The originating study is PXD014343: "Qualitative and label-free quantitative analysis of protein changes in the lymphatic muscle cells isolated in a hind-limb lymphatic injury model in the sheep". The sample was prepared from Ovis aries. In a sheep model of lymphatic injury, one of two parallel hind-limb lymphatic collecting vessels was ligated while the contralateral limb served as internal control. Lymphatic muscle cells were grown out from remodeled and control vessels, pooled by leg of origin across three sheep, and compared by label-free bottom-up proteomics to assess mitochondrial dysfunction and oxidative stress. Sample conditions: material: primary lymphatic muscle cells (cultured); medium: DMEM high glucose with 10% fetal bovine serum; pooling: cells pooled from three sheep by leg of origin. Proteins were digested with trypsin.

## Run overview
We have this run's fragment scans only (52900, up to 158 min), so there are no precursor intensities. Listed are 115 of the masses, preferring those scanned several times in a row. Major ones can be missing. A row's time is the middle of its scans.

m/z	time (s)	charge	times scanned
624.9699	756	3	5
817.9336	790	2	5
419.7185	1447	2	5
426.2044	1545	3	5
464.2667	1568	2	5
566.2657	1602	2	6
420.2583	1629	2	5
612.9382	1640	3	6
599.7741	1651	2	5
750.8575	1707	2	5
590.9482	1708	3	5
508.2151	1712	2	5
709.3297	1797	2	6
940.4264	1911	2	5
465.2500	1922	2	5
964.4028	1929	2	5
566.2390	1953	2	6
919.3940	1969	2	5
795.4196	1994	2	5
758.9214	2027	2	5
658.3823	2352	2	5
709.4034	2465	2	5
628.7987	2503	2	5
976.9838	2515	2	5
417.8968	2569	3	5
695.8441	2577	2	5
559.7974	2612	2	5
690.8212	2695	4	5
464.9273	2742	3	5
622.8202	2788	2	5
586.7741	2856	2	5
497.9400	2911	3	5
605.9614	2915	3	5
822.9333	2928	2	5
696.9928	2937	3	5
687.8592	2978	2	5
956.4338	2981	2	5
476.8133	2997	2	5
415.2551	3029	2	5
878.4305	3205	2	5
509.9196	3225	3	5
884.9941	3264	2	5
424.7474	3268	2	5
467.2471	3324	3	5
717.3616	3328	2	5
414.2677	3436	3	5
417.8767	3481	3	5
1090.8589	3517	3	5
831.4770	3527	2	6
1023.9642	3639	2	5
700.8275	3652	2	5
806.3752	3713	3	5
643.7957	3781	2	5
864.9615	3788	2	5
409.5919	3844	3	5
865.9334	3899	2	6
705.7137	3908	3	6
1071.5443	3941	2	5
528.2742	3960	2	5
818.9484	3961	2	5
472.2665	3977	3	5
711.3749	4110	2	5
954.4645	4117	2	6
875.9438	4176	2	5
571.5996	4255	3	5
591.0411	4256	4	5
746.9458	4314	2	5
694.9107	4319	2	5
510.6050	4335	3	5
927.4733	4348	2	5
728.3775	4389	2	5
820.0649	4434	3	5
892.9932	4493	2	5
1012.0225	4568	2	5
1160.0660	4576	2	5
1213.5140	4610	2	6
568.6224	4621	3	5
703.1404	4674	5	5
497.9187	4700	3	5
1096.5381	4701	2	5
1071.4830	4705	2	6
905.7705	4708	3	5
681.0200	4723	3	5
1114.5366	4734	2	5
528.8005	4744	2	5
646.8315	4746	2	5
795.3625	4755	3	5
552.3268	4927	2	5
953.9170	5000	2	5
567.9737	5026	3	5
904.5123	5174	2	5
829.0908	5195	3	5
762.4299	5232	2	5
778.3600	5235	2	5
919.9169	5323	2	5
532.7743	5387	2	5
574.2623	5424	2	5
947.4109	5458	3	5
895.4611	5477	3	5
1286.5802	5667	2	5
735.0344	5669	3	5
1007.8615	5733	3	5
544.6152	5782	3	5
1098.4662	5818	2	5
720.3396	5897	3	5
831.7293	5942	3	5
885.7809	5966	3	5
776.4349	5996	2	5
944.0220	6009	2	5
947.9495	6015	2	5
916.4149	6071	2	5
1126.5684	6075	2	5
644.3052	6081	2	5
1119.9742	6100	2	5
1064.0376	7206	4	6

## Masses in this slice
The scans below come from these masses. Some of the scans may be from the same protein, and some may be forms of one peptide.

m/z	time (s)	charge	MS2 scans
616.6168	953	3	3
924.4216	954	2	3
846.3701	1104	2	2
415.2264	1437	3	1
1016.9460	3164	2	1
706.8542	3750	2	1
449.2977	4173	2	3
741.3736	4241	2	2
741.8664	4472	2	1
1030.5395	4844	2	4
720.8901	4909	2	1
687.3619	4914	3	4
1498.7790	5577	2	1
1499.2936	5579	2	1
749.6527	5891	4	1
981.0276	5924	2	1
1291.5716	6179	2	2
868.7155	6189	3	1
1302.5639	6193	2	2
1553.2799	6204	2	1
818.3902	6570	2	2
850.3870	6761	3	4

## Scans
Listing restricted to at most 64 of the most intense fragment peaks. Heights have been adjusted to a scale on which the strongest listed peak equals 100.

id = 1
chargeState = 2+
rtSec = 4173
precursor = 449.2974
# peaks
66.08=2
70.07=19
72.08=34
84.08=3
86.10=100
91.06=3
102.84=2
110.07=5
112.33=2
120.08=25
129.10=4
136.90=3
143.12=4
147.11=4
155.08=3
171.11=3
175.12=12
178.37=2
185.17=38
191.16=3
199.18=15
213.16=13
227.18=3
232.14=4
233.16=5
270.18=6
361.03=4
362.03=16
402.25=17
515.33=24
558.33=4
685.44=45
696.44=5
Call: VLGILGLGR
Estimated probability: 99%
Alternative assignments: none
What each peak is: 175.12 y1, 232.14 y2, 402.25 y4, 515.33 y5, 685.44 y7, 213.16 b2, 270.18 b3, 185.17 a2, 143.12 int LG-CO, 171.11 int LG, 199.18 int IL-CO, 227.18 int IL, 72.08 immonium V, 86.10 immonium L/I

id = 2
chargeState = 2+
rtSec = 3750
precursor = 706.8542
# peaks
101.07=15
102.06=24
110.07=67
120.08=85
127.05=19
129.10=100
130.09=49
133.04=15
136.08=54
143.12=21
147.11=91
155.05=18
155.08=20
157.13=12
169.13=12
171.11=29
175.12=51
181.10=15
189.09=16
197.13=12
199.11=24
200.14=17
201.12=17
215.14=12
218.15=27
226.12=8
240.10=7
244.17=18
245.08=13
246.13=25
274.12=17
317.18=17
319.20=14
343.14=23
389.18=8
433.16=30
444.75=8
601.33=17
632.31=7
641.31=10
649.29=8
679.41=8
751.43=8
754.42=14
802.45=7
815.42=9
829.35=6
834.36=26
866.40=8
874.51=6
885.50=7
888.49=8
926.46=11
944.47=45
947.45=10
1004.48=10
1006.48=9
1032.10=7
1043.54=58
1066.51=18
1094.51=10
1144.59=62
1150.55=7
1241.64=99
Call: GNPTVEVDLFTAK + a sodium ion in place of a proton (+21.982 Da) (site open)
Estimated probability: 90%
Alternative assignments: none
What each peak is: 147.11 y1, 218.15 y2, 319.20 y3, 815.42 y7, 944.47 y8, 1043.54 y9, 1144.59 y10, 1241.64 y11, 834.36 b8, 947.45 b9, 1094.51 b10, 129.10 y1-H2O, 130.09 y1-NH3, 200.14 y2-H2O, 201.12 y2-NH3, 926.46 y8-H2O, 155.05 b2-NH3, 171.11 int PT-CO, 181.10 int PT-H2O, 199.11 int PT, 102.06 immonium E, 120.08 immonium F

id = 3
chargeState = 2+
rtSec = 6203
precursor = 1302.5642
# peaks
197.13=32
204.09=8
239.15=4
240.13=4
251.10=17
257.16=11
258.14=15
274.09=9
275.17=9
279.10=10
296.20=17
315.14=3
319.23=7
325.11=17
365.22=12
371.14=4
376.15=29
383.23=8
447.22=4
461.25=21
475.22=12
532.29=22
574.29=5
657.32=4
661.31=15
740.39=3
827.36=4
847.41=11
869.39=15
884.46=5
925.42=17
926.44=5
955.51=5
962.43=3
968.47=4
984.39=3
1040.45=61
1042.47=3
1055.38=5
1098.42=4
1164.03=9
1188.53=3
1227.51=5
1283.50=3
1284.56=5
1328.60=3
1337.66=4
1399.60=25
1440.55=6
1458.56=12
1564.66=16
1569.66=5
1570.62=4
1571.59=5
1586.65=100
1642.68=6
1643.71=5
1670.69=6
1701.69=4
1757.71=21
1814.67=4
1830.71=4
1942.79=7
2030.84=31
Call: DYPVVSIEDPFDQDDWEAWQK + a sodium ion in place of a proton (+21.982 Da) (site open)
Estimated probability: 90%
Alternative assignments: none
What each peak is: 275.17 y2, 461.25 y3, 532.29 y4, 847.41 y6, 962.43 y7, 1564.66 y12, 1830.71 y14, 2030.84 y16, 279.10 b2, 376.15 b3, 475.22 b4, 574.29 b5, 661.31 b6, 925.42 b8, 1040.45 b9, 1284.56 b11, 1399.60 b12, 1642.68 b14, 1757.71 b15, 257.16 y2-H2O, 258.14 y2-NH3, 251.10 a2, 447.22 a4, 197.13 int PV, 296.20 int PVV, 315.14 int WQ, 383.23 int PVVS

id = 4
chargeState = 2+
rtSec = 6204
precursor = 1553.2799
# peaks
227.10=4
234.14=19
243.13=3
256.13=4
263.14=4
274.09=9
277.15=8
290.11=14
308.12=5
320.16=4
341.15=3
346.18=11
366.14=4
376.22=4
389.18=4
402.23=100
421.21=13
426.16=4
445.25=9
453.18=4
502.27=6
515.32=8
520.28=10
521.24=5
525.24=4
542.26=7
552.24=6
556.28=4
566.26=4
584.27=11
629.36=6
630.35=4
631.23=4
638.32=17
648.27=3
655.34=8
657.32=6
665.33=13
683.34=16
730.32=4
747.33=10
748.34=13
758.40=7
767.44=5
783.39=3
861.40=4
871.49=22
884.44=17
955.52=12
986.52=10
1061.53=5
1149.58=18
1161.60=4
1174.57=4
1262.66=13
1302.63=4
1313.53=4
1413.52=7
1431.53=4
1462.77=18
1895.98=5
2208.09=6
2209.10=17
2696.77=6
Call: VYGSYLVNPESGYNVSLLYDLENLPASK picked at isotope +1
Estimated probability: 95%
Alternative assignments: none
What each peak is: 234.14 y2, 402.23 y4, 515.32 y5, 629.36 y6, 758.40 y7, 871.49 y8, 986.52 y9, 1149.58 y10, 1262.66 y11, 1462.77 y13, 1895.98 y17, 2209.10 y20, 263.14 b2, 320.16 b3, 683.34 b6, 389.18 b4-H2O, 552.24 b5-H2O, 665.33 b6-H2O, 655.34 a6, 227.10 int PE, 243.13 int LE, 256.13 int PAS, 277.15 int YL, 290.11 int YGS-H2O, 308.12 int YGS, 341.15 int NPE, 376.22 int YLV, 421.21 int GSYL

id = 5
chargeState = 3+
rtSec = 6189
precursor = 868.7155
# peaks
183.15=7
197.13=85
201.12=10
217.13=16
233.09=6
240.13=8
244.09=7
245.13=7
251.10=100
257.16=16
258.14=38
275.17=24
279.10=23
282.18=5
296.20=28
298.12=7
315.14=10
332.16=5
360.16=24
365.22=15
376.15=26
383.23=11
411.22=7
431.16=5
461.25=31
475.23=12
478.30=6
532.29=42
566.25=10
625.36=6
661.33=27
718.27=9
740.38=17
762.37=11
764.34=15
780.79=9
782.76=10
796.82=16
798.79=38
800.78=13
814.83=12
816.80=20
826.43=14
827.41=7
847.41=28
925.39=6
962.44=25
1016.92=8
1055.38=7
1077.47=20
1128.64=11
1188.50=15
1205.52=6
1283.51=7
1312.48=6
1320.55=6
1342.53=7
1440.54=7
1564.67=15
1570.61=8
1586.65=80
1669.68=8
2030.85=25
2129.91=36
Same neutral mass as scan 3, in a different charge state and at about the same time. A modification may sit on another residue here, which would move the fragments between the two sites. The peaks in common include scan 3's b3, b4, y2, y3, y4, y6, y7 and y16.
Call: DYPVVSIEDPFDQDDWEAWQK, carrying a sodium ion in place of a proton (+21.982 Da) at an undetermined site
Estimated probability: 90%
Alternative assignments: none
What each peak is: 275.17 y2, 461.25 y3, 532.29 y4, 661.33 y5, 847.41 y6, 962.44 y7, 1077.47 y8, 1205.52 y9, 1342.53 y10, 1586.65 y12, 2030.85 y16, 2129.91 y17, 279.10 b2, 376.15 b3, 475.23 b4, 257.16 y2-H2O, 258.14 y2-NH3, 1188.50 y9-NH3, 251.10 a2, 197.13 int PV, 201.12 int SI, 217.13 int PF-CO, 244.09 int QD, 245.13 int PF, 296.20 int PVV, 315.14 int WQ, 360.16 int DPF, 383.23 int PVVS, 431.16 int DWE

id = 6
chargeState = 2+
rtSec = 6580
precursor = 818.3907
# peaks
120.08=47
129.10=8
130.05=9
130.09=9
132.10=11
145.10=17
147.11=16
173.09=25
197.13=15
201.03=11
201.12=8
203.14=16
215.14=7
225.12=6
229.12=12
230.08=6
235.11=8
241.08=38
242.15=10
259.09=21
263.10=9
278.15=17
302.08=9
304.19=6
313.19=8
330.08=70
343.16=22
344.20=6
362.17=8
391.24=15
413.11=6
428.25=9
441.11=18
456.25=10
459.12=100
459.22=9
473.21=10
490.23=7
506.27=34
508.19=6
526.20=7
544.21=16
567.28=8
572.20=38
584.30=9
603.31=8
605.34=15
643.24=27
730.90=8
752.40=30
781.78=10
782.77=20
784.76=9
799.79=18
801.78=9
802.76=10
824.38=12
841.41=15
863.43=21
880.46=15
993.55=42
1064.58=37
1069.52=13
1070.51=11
Call: C[+39.9949]GEEIALQFVDLMK
Estimated probability: 75%
Alternative assignments: none
What each peak is: 147.11 y1, 278.15 y2, 391.24 y3, 506.27 y4, 605.34 y5, 752.40 y6, 880.46 y7, 993.55 y8, 1064.58 y9, 201.03 b2, 330.08 b3, 459.12 b4, 572.20 b5, 643.24 b6, 129.10 y1-H2O, 130.09 y1-NH3, 863.43 y7-NH3, 441.11 b4-H2O, 302.08 a3, 544.21 a5, 201.12 int DL-CO, 229.12 int DL, 241.08 int EE-H2O, 242.15 int LQ, 259.09 int EE, 313.19 int ALQ, 362.17 int FVD, 459.22 int VDLM, 490.23 int QFVD, 120.08 immonium F

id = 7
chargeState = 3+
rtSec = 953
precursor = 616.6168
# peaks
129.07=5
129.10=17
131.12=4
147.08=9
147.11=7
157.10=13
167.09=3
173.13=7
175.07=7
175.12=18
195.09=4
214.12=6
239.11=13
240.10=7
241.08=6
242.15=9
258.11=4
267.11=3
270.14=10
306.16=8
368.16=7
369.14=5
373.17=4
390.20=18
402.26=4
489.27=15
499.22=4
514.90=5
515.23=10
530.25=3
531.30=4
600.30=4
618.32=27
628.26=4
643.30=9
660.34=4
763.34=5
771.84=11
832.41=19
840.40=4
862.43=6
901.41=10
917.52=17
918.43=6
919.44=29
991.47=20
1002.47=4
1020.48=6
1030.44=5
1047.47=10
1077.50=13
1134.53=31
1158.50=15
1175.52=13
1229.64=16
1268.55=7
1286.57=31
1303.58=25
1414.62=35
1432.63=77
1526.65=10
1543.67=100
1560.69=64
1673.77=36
Call: SSLQEQQEEEEEARR
Estimated probability: 99%
Alternative assignments: none
What each peak is: 175.12 y1, 402.26 y3, 531.30 y4, 660.34 y5, 918.43 y7, 1047.47 y8, 1175.52 y9, 1303.58 y10, 1432.63 y11, 1560.69 y12, 1673.77 y13, 175.07 b2, 901.41 y7-NH3, 1030.44 y8-NH3, 515.23 y8-H2O++, 1158.50 y9-NH3, 1286.57 y10-NH3, 643.30 y10-H2O++, 1414.62 y11-H2O, 1543.67 y12-NH3, 771.84 y12-H2O++, 270.14 b3-H2O, 147.08 a2, 240.10 int QE-H2O, 242.15 int LQ, 258.11 int QE

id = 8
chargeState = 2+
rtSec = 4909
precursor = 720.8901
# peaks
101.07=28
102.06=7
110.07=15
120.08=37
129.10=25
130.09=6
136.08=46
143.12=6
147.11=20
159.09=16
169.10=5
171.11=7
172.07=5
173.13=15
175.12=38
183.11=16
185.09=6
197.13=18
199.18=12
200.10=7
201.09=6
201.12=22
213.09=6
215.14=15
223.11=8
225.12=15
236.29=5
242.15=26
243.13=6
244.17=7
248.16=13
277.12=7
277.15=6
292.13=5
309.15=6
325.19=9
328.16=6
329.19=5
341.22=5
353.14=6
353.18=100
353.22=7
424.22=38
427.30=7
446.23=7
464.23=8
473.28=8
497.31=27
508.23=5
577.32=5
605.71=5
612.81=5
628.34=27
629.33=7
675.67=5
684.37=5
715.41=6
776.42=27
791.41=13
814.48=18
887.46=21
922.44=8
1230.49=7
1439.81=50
Call: [-17.0265]-QLQALQAQLTDTK
Estimated probability: 99%
Alternative assignments: none
What each peak is: 147.11 y1, 248.16 y2, 464.23 y4, 577.32 y5, 776.42 y7, 225.12 b2, 353.18 b3, 424.22 b4, 129.10 y1-H2O, 130.09 y1-NH3, 446.23 y4-H2O, 887.46 y8-NH3, 197.13 a2, 325.19 a3, 328.16 int QAQ, 101.07 immonium Q

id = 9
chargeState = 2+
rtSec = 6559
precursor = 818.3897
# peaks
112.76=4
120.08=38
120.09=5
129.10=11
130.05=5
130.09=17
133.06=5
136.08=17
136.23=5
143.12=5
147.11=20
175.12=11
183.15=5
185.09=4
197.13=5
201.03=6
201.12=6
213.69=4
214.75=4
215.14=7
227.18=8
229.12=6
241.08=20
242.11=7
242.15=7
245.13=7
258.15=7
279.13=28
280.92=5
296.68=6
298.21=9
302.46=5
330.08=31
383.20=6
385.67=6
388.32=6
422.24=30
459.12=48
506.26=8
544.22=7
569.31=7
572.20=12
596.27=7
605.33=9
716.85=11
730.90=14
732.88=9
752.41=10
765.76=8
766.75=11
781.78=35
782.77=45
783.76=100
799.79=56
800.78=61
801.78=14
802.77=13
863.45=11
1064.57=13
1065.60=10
Call: C[+39.9949]GEEIALQFVDLMK
Estimated probability: 75%
Alternative assignments: none
What each peak is: 147.11 y1, 506.26 y4, 605.33 y5, 752.41 y6, 1064.57 y9, 201.03 b2, 330.08 b3, 459.12 b4, 572.20 b5, 129.10 y1-H2O, 130.09 y1-NH3, 863.45 y7-NH3, 298.21 int IAL, 120.08 immonium F

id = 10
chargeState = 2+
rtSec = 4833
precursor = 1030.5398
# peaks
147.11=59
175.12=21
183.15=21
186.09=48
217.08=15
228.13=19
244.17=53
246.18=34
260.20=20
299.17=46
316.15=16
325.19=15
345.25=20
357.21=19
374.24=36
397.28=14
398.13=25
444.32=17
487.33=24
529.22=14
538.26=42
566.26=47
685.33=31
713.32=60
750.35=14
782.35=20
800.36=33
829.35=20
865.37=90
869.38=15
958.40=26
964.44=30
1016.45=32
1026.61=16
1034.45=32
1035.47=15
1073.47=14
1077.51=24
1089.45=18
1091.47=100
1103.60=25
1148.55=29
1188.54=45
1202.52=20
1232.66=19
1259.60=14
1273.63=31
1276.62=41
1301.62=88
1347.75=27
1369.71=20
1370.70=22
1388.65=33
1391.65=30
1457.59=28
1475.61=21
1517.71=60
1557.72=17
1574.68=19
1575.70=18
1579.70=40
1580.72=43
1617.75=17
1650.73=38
Call: ALEDHFSSFGPISEVVVVK
Estimated probability: 99%
Alternative assignments: none
What each peak is: 147.11 y1, 246.18 y2, 345.25 y3, 444.32 y4, 1026.61 y10, 1347.75 y13, 566.26 b5, 713.32 b6, 800.36 b7, 1034.45 b9, 1091.47 b10, 1188.54 b11, 1301.62 b12, 1388.65 b13, 1517.71 b14, 782.35 b7-H2O, 869.38 b8-H2O, 1016.45 b9-H2O, 1073.47 b10-H2O, 750.35 b14-H2O++, 538.26 a5, 685.33 a6, 1273.63 a12, 316.15 int SEV, 397.28 int VVVV
Likely co-fragmented peptide: GQLIAGMDQALVGMC[+57.0215]VNER (2+), giving 175.12 y1, 186.09 b2, 299.17 b3, 865.37 y7, 964.44 y8, 1148.55 y10, 1276.62 y11, 1391.65 y12, 1579.70 y14, 1650.73 y15

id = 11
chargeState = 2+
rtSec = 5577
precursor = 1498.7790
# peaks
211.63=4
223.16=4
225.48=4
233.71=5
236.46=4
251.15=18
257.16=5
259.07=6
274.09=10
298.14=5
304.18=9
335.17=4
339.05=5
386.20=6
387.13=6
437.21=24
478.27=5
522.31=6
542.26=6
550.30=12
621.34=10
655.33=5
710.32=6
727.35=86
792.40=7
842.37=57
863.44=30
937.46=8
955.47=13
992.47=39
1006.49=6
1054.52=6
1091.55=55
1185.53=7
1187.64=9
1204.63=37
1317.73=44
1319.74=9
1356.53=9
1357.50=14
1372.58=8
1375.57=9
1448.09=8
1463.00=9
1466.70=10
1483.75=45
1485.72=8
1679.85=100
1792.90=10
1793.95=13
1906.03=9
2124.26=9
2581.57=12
Call: HIADLAGNAEVILPVPAFNVIN[+0.9840]GGSHAGNK
Estimated probability: 99%
Alternative assignments: none
What each peak is: 727.35 y8, 842.37 y9, 955.47 y10, 1054.52 y11, 1483.75 y15, 1679.85 y17, 1792.90 y18, 1906.03 y19, 251.15 b2, 437.21 b4, 550.30 b5, 621.34 b6, 792.40 b8, 863.44 b9, 992.47 b10, 1091.55 b11, 1204.63 b12, 1317.73 b13, 710.32 y8-NH3, 937.46 y10-H2O, 1466.70 y15-NH3, 304.18 b3-H2O, 223.16 a2, 522.31 a5

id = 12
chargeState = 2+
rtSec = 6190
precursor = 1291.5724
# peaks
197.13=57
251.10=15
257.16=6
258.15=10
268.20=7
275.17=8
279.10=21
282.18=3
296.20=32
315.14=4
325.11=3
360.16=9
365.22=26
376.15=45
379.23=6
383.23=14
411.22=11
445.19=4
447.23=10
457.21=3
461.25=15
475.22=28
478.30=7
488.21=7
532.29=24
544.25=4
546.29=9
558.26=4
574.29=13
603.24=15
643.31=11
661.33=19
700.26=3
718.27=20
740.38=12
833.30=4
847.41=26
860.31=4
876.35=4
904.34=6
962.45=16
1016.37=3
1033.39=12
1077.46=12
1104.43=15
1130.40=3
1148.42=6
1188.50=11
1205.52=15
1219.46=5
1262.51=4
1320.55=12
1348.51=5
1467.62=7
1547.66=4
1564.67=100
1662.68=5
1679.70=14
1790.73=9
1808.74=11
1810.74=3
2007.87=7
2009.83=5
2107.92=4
Compared with scan 3, this peptide measures about 21.98 Da lighter. Shared peaks include scan 3's b4, b5, y2, y3, y4, y6, y7 and y12. Moved by the same mass: scan 3's y14 to 1808.74.
Call: DYPVVSIEDPFDQDDWEAWQK
Estimated probability: 99%
Alternative assignments: none
What each peak is: 275.17 y2, 461.25 y3, 532.29 y4, 847.41 y6, 962.45 y7, 1077.46 y8, 1205.52 y9, 1320.55 y10, 1467.62 y11, 1564.67 y12, 1679.70 y13, 1808.74 y14, 2107.92 y17, 279.10 b2, 376.15 b3, 475.22 b4, 574.29 b5, 257.16 y2-H2O, 258.15 y2-NH3, 1188.50 y9-NH3, 1547.66 y12-NH3, 1662.68 y13-NH3, 1790.73 y14-H2O, 457.21 b4-H2O, 643.31 b6-H2O, 251.10 a2, 447.23 a4, 546.29 a5, 197.13 int PV, 296.20 int PVV, 315.14 int WQ, 360.16 int DPF, 383.23 int PVVS, 445.19 int SIED, 488.21 int PFDQ, 603.24 int PFDQD, 718.27 int PFDQDD

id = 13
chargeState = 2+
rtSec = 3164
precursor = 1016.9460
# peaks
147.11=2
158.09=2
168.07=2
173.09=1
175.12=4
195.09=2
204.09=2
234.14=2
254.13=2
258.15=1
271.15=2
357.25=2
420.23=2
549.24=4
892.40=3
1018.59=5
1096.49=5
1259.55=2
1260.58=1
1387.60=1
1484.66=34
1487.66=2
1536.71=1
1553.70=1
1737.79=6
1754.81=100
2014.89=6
Call: YDNRPGAYGFGYGYGYGR
Estimated probability: 90%
Alternative assignments: none
What each peak is: 175.12 y1, 892.40 y8, 1096.49 y10, 1259.55 y11, 1387.60 y13, 1484.66 y14, 1754.81 y16, 549.24 b4, 158.09 y1-NH3, 1737.79 y16-NH3, 271.15 int NR

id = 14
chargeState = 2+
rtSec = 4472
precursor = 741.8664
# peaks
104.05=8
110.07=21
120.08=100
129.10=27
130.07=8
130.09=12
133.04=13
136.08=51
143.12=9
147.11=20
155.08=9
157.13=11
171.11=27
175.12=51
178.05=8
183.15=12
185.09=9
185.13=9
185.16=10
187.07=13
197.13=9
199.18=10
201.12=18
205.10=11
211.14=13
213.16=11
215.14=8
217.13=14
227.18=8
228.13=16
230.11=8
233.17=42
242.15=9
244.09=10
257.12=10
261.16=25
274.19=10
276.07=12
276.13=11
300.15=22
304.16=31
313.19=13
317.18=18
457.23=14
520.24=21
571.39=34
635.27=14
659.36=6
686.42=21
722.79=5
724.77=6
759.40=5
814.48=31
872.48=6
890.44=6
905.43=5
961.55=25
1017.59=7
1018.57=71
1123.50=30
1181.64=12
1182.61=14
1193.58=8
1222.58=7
Call: LFVGGLNFN[+0.9840]TDER
Estimated probability: 95%
Alternative assignments: none
What each peak is: 175.12 y1, 304.16 y2, 520.24 y4, 635.27 y5, 1123.50 y10, 1222.58 y11, 261.16 b2, 233.17 a2, 228.13 int GGL, 120.08 immonium F

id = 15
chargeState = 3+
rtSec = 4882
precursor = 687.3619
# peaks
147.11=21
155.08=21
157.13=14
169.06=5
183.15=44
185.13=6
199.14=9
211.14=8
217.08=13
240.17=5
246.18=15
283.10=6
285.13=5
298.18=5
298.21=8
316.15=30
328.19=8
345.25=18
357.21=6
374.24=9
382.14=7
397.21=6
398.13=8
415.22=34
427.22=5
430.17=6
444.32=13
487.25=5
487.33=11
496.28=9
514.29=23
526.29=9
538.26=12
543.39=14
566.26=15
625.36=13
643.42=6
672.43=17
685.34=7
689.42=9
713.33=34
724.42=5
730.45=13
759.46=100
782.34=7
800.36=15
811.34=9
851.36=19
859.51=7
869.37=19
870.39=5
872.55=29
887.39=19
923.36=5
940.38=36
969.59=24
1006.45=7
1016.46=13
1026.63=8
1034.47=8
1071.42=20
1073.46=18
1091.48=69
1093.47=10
Same neutral mass as scan 10, in a different charge state. Recurring here: scan 10's b7, b9, b10, y1, y2, y3, y4 and y10.
Call: ALEDHFSSFGPISEVVVVK
Estimated probability: 99%
Alternative assignments: none
What each peak is: 147.11 y1, 246.18 y2, 345.25 y3, 444.32 y4, 543.39 y5, 672.43 y6, 759.46 y7, 872.55 y8, 969.59 y9, 1026.63 y10, 185.13 b2, 566.26 b5, 713.33 b6, 800.36 b7, 887.39 b8, 1034.47 b9, 1091.48 b10, 782.34 b7-H2O, 869.37 b8-H2O, 1016.46 b9-H2O, 1073.46 b10-H2O, 157.13 a2, 538.26 a5, 155.08 int GP, 183.15 int PI-CO, 199.14 int VV, 211.14 int PI, 217.08 int SE, 285.13 int HF, 298.18 int PIS, 298.21 int VVV, 316.15 int SEV, 328.19 int EVV, 382.14 int EDH, 415.22 int SEVV, 427.22 int PISE, 526.29 int PISEV, 625.36 int PISEVV

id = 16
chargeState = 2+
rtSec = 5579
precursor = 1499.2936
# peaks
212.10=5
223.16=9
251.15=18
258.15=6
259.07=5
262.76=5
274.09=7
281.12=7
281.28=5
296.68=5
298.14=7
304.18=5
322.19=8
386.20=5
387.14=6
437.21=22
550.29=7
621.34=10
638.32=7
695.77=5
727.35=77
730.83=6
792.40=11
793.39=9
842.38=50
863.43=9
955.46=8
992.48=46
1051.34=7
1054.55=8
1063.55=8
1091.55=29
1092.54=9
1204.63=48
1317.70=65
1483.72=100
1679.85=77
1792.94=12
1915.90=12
Call: HIADLAGNAEVILPVPAFNVIN[+0.9840]GGSHAGNK picked at isotope +1
Estimated probability: 90%
Alternative assignments: none
What each peak is: 727.35 y8, 842.38 y9, 955.46 y10, 1054.55 y11, 1483.72 y15, 1679.85 y17, 1792.94 y18, 251.15 b2, 322.19 b3, 437.21 b4, 550.29 b5, 621.34 b6, 792.40 b8, 863.43 b9, 992.48 b10, 1091.55 b11, 1204.63 b12, 1317.70 b13, 304.18 b3-H2O, 223.16 a2, 1063.55 a11

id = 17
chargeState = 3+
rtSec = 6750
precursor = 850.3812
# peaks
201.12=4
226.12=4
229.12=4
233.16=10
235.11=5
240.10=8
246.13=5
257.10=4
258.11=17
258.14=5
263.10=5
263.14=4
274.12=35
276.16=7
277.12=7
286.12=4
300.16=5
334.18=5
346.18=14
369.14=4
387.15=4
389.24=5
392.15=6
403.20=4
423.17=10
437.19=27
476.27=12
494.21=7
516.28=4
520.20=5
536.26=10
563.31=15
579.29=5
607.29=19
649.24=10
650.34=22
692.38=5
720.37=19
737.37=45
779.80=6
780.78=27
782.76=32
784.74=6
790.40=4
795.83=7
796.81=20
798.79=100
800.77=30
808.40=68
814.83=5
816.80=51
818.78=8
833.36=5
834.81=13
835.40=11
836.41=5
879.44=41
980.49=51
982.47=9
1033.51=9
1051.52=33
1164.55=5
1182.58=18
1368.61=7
Call: no peptide assigned
Several fragments fit a peptide of similar m/z: LC[+57.0215]YVALDFEQEMATAASSSSLEK (3+), giving 274.12 b2, 276.16 y2, 389.24 y3, 437.19 b3, 476.27 y4, 536.26 b4, 563.31 y5, 607.29 b5, 650.34 y6, 720.37 b6, 737.37 y7, 808.40 y8, 835.40 b7, 879.44 y9, 980.49 y10, 982.47 b8, 1051.52 y11, 1368.61 b11

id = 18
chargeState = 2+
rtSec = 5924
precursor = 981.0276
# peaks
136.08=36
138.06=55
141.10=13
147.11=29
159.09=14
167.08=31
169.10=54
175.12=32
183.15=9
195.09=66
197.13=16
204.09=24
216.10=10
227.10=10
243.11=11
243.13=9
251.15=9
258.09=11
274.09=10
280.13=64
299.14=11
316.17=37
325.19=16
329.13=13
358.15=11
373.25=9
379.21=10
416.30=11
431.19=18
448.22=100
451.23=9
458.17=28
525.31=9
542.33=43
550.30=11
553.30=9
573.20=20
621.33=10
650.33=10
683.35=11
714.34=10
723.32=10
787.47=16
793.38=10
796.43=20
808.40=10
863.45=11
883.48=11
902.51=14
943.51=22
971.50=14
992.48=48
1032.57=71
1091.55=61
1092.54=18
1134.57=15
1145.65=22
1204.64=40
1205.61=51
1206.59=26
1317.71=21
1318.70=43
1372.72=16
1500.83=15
Compared with scan 11, the neutral mass is about 1035.50 Da lighter. Shared peaks include scan 11's b2, b5, b6, b9, b10, b11, b12 and b13.
Call: HIADLAGNAEVILPVPAFN
Estimated probability: 99%
Alternative assignments: none
What each peak is: 280.13 y2, 448.22 y4, 251.15 b2, 550.30 b5, 621.33 b6, 863.45 b9, 992.48 b10, 1091.55 b11, 1204.64 b12, 1317.71 b13, 431.19 y4-NH3, 243.11 int AGN, 316.17 int PAF

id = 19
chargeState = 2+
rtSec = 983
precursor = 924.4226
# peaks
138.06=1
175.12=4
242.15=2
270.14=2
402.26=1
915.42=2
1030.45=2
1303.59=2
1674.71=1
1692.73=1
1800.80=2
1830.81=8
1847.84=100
The same neutral mass as scan 7, in a different charge state and at about the same time. The peaks in common include scan 7's y1, y3 and y10.
Call: SSLQEQQEEEEEARR
Estimated probability: 60%
Alternative assignments: none
What each peak is: 175.12 y1, 402.26 y3, 1303.59 y10, 1030.45 y8-NH3, 270.14 b3-H2O, 915.42 precursor-H2O++, 1847.84 precursor

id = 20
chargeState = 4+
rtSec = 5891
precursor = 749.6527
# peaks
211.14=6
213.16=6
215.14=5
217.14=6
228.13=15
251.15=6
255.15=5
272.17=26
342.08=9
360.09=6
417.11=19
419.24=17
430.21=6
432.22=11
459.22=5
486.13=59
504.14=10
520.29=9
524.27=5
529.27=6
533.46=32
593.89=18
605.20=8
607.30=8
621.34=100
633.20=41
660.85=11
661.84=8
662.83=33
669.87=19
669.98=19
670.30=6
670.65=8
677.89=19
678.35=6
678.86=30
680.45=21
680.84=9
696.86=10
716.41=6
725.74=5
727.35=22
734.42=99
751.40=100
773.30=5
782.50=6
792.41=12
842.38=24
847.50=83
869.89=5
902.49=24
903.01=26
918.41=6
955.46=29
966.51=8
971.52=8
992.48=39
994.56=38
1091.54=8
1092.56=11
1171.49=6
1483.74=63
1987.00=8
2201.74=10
Against scan 11, the neutral mass is about 0.96 Da lighter. Recurring here: scan 11's b2, b6, b8, b10, b11 and y8.
Call: HIADLAGNAEVILPVPAFNVINGGSHAGNK
Estimated probability: 90%
Alternative assignments: none
What each peak is: 727.35 y8, 251.15 b2, 621.34 b6, 678.35 b7, 792.41 b8, 432.22 b9++, 992.48 b10, 1091.54 b11

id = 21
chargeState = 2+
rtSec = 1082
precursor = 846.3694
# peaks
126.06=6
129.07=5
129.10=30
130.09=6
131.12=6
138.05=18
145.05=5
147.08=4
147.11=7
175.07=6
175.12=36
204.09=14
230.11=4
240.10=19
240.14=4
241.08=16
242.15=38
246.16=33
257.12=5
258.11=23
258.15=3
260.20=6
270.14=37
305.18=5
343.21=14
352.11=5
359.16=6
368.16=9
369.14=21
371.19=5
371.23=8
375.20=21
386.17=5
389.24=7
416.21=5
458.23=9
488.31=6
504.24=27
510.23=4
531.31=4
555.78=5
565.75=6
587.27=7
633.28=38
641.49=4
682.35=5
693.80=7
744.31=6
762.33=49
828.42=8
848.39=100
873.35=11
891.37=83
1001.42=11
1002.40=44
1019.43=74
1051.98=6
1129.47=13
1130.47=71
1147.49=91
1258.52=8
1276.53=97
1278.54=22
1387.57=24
Relative to scan 7, the neutral mass is about 156.10 Da lighter. The peaks in common include that scan's b2 and y1. Moved by the same mass: that scan's y3 to 246.16 (y2 here), y4 to 375.20 (y3 here), y5 to 504.24 (y4 here), y7 to 762.33 (y6 here), y8 to 891.37 (y7 here).
Call: SSLQEQQEEEEEAR
Estimated probability: 99%
Alternative assignments: none
What each peak is: 175.12 y1, 246.16 y2, 375.20 y3, 504.24 y4, 633.28 y5, 762.33 y6, 891.37 y7, 1019.43 y8, 1147.49 y9, 1276.53 y10, 175.07 b2, 416.21 b4, 744.31 y6-H2O, 873.35 y7-H2O, 1001.42 y8-H2O, 1002.40 y8-NH3, 1129.47 y9-H2O, 1130.47 y9-NH3, 1258.52 y10-H2O, 1387.57 y11-NH3, 693.80 y11-H2O++, 270.14 b3-H2O, 147.08 a2, 230.11 int QE-CO, 240.10 int QE-H2O, 242.15 int LQ, 257.12 int QQ, 258.11 int QE, 368.16 int QEQ-H2O, 386.17 int QEQ

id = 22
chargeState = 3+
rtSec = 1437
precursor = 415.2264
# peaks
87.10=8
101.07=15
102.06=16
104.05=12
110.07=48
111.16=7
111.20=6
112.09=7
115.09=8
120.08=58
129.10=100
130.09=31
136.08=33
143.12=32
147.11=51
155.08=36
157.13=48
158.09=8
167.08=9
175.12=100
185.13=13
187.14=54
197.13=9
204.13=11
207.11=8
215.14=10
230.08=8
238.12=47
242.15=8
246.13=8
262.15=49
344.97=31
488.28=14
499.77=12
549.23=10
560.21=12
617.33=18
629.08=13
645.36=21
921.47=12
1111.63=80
Call: no confident match

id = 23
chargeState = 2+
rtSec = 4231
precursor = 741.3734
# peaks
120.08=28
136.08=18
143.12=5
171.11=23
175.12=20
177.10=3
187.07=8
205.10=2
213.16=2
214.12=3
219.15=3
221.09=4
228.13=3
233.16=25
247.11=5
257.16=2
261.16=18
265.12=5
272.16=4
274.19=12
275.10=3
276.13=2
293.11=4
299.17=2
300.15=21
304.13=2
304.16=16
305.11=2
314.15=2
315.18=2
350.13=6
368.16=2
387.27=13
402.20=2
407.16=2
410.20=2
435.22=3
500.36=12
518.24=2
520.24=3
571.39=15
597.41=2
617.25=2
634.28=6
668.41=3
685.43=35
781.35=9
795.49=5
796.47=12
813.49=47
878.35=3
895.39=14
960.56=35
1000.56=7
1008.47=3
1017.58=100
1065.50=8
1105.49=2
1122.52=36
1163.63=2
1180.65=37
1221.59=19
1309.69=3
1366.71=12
Compared with scan 14, the neutral mass is about 0.99 Da lighter. The peaks in common include scan 14's b2, y1, y2 and y4. Moved by the same mass: that scan's y5 to 634.28, y10 to 1122.52, y11 to 1221.59.
Call: LFVGGLNFNTDER
Estimated probability: 99%
Alternative assignments: none
What each peak is: 175.12 y1, 304.16 y2, 520.24 y4, 634.28 y5, 781.35 y6, 895.39 y7, 1008.47 y8, 1065.50 y9, 1122.52 y10, 1221.59 y11, 261.16 b2, 617.25 y5-NH3, 1105.49 y10-NH3, 233.16 a2, 214.12 int VGG, 228.13 int GGL, 120.08 immonium F
Likely co-fragmented peptide: LGEYGFQNALIVR (2+), giving 171.11 b2, 274.19 y2, 300.15 b3, 387.27 y3, 500.36 y4, 571.39 y5, 685.43 y6, 813.49 y7, 960.56 y8, 1017.58 y9, 1180.65 y10, 1309.69 y11, 1366.71 y12

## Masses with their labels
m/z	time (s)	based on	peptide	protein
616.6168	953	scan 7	SSLQEQQEEEEEARR	Myosin-10 (A0A836AAG9)
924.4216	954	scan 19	SSLQEQQEEEEEARR (uncertain)	Myosin-10 (A0A836AAG9), if the peptide is right
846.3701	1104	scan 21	SSLQEQQEEEEEAR	Myosin-10 (A0A836AAG9)
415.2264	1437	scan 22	unknown	-
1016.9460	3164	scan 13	YDNRPGAYGFGYGYGYGR	RBM3
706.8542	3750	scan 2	GNPTVEVDLFTAK plus a sodium ion in place of a proton (+21.982 Da), site not determined	phosphopyruvate hydratase (A0A836A8M8)
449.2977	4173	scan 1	VLGILGLGR	D-3-phosphoglycerate dehydrogenase (A0A836ADV9)
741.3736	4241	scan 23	LFVGGLNFNTDER	RBM3
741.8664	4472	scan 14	LFVGGLNFN[+0.9840]TDER	RBM3
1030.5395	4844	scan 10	ALEDHFSSFGPISEVVVVK	RBM3
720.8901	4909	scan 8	[-17.0265]-QLQALQAQLTDTK	Myosin-10 (A0A836AAG9)
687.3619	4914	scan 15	ALEDHFSSFGPISEVVVVK	RBM3
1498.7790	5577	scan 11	HIADLAGNAEVILPVPAFNVIN[+0.9840]GGSHAGNK	phosphopyruvate hydratase (A0A836A8M8)
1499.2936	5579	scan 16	HIADLAGNAEVILPVPAFNVIN[+0.9840]GGSHAGNK picked at isotope +1	phosphopyruvate hydratase (A0A836A8M8)
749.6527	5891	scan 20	HIADLAGNAEVILPVPAFNVINGGSHAGNK	phosphopyruvate hydratase (A0A836A8M8)
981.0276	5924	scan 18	HIADLAGNAEVILPVPAFN	phosphopyruvate hydratase (A0A836A8M8)
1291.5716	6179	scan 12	DYPVVSIEDPFDQDDWEAWQK	phosphopyruvate hydratase (A0A836A8M8)
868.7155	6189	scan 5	DYPVVSIEDPFDQDDWEAWQK with a sodium ion in place of a proton (+21.982 Da) (unlocalised)	phosphopyruvate hydratase (A0A836A8M8)
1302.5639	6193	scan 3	DYPVVSIEDPFDQDDWEAWQK plus a sodium ion in place of a proton (+21.982 Da), site not determined	phosphopyruvate hydratase (A0A836A8M8)
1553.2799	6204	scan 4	VYGSYLVNPESGYNVSLLYDLENLPASK picked at isotope +1	Arp2/3 complex 34 kDa subunit (A0A6P7DS49)
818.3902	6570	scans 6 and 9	C[+39.9949]GEEIALQFVDLMK (uncertain)	D-3-phosphoglycerate dehydrogenase (A0A836ADV9), if the peptide is right
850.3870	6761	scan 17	unknown	-

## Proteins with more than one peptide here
- Scans 2, 3, 5, 11, 12, 16, 18 and 20: 4 peptides of phosphopyruvate hydratase (JEQ12_003735, A0A836A8M8). These scans cover residues 33-45, 150-179 and 303-323 of its 451 residues.
- Scans 7, 8 and 21: 3 peptides of Myosin-10 (JEQ12_003050, A0A836AAG9). These scans cover residues 1762-1776 and 1781-1793 of its 2432 residues. Scan 19 may belong here too.
- Scans 10, 13, 14, 15 and 23: 3 peptides of RNA binding motif protein 3 (RBM3, A0AC11C6U2). These scans cover residues 8-39 and 121-138 of its 164 residues.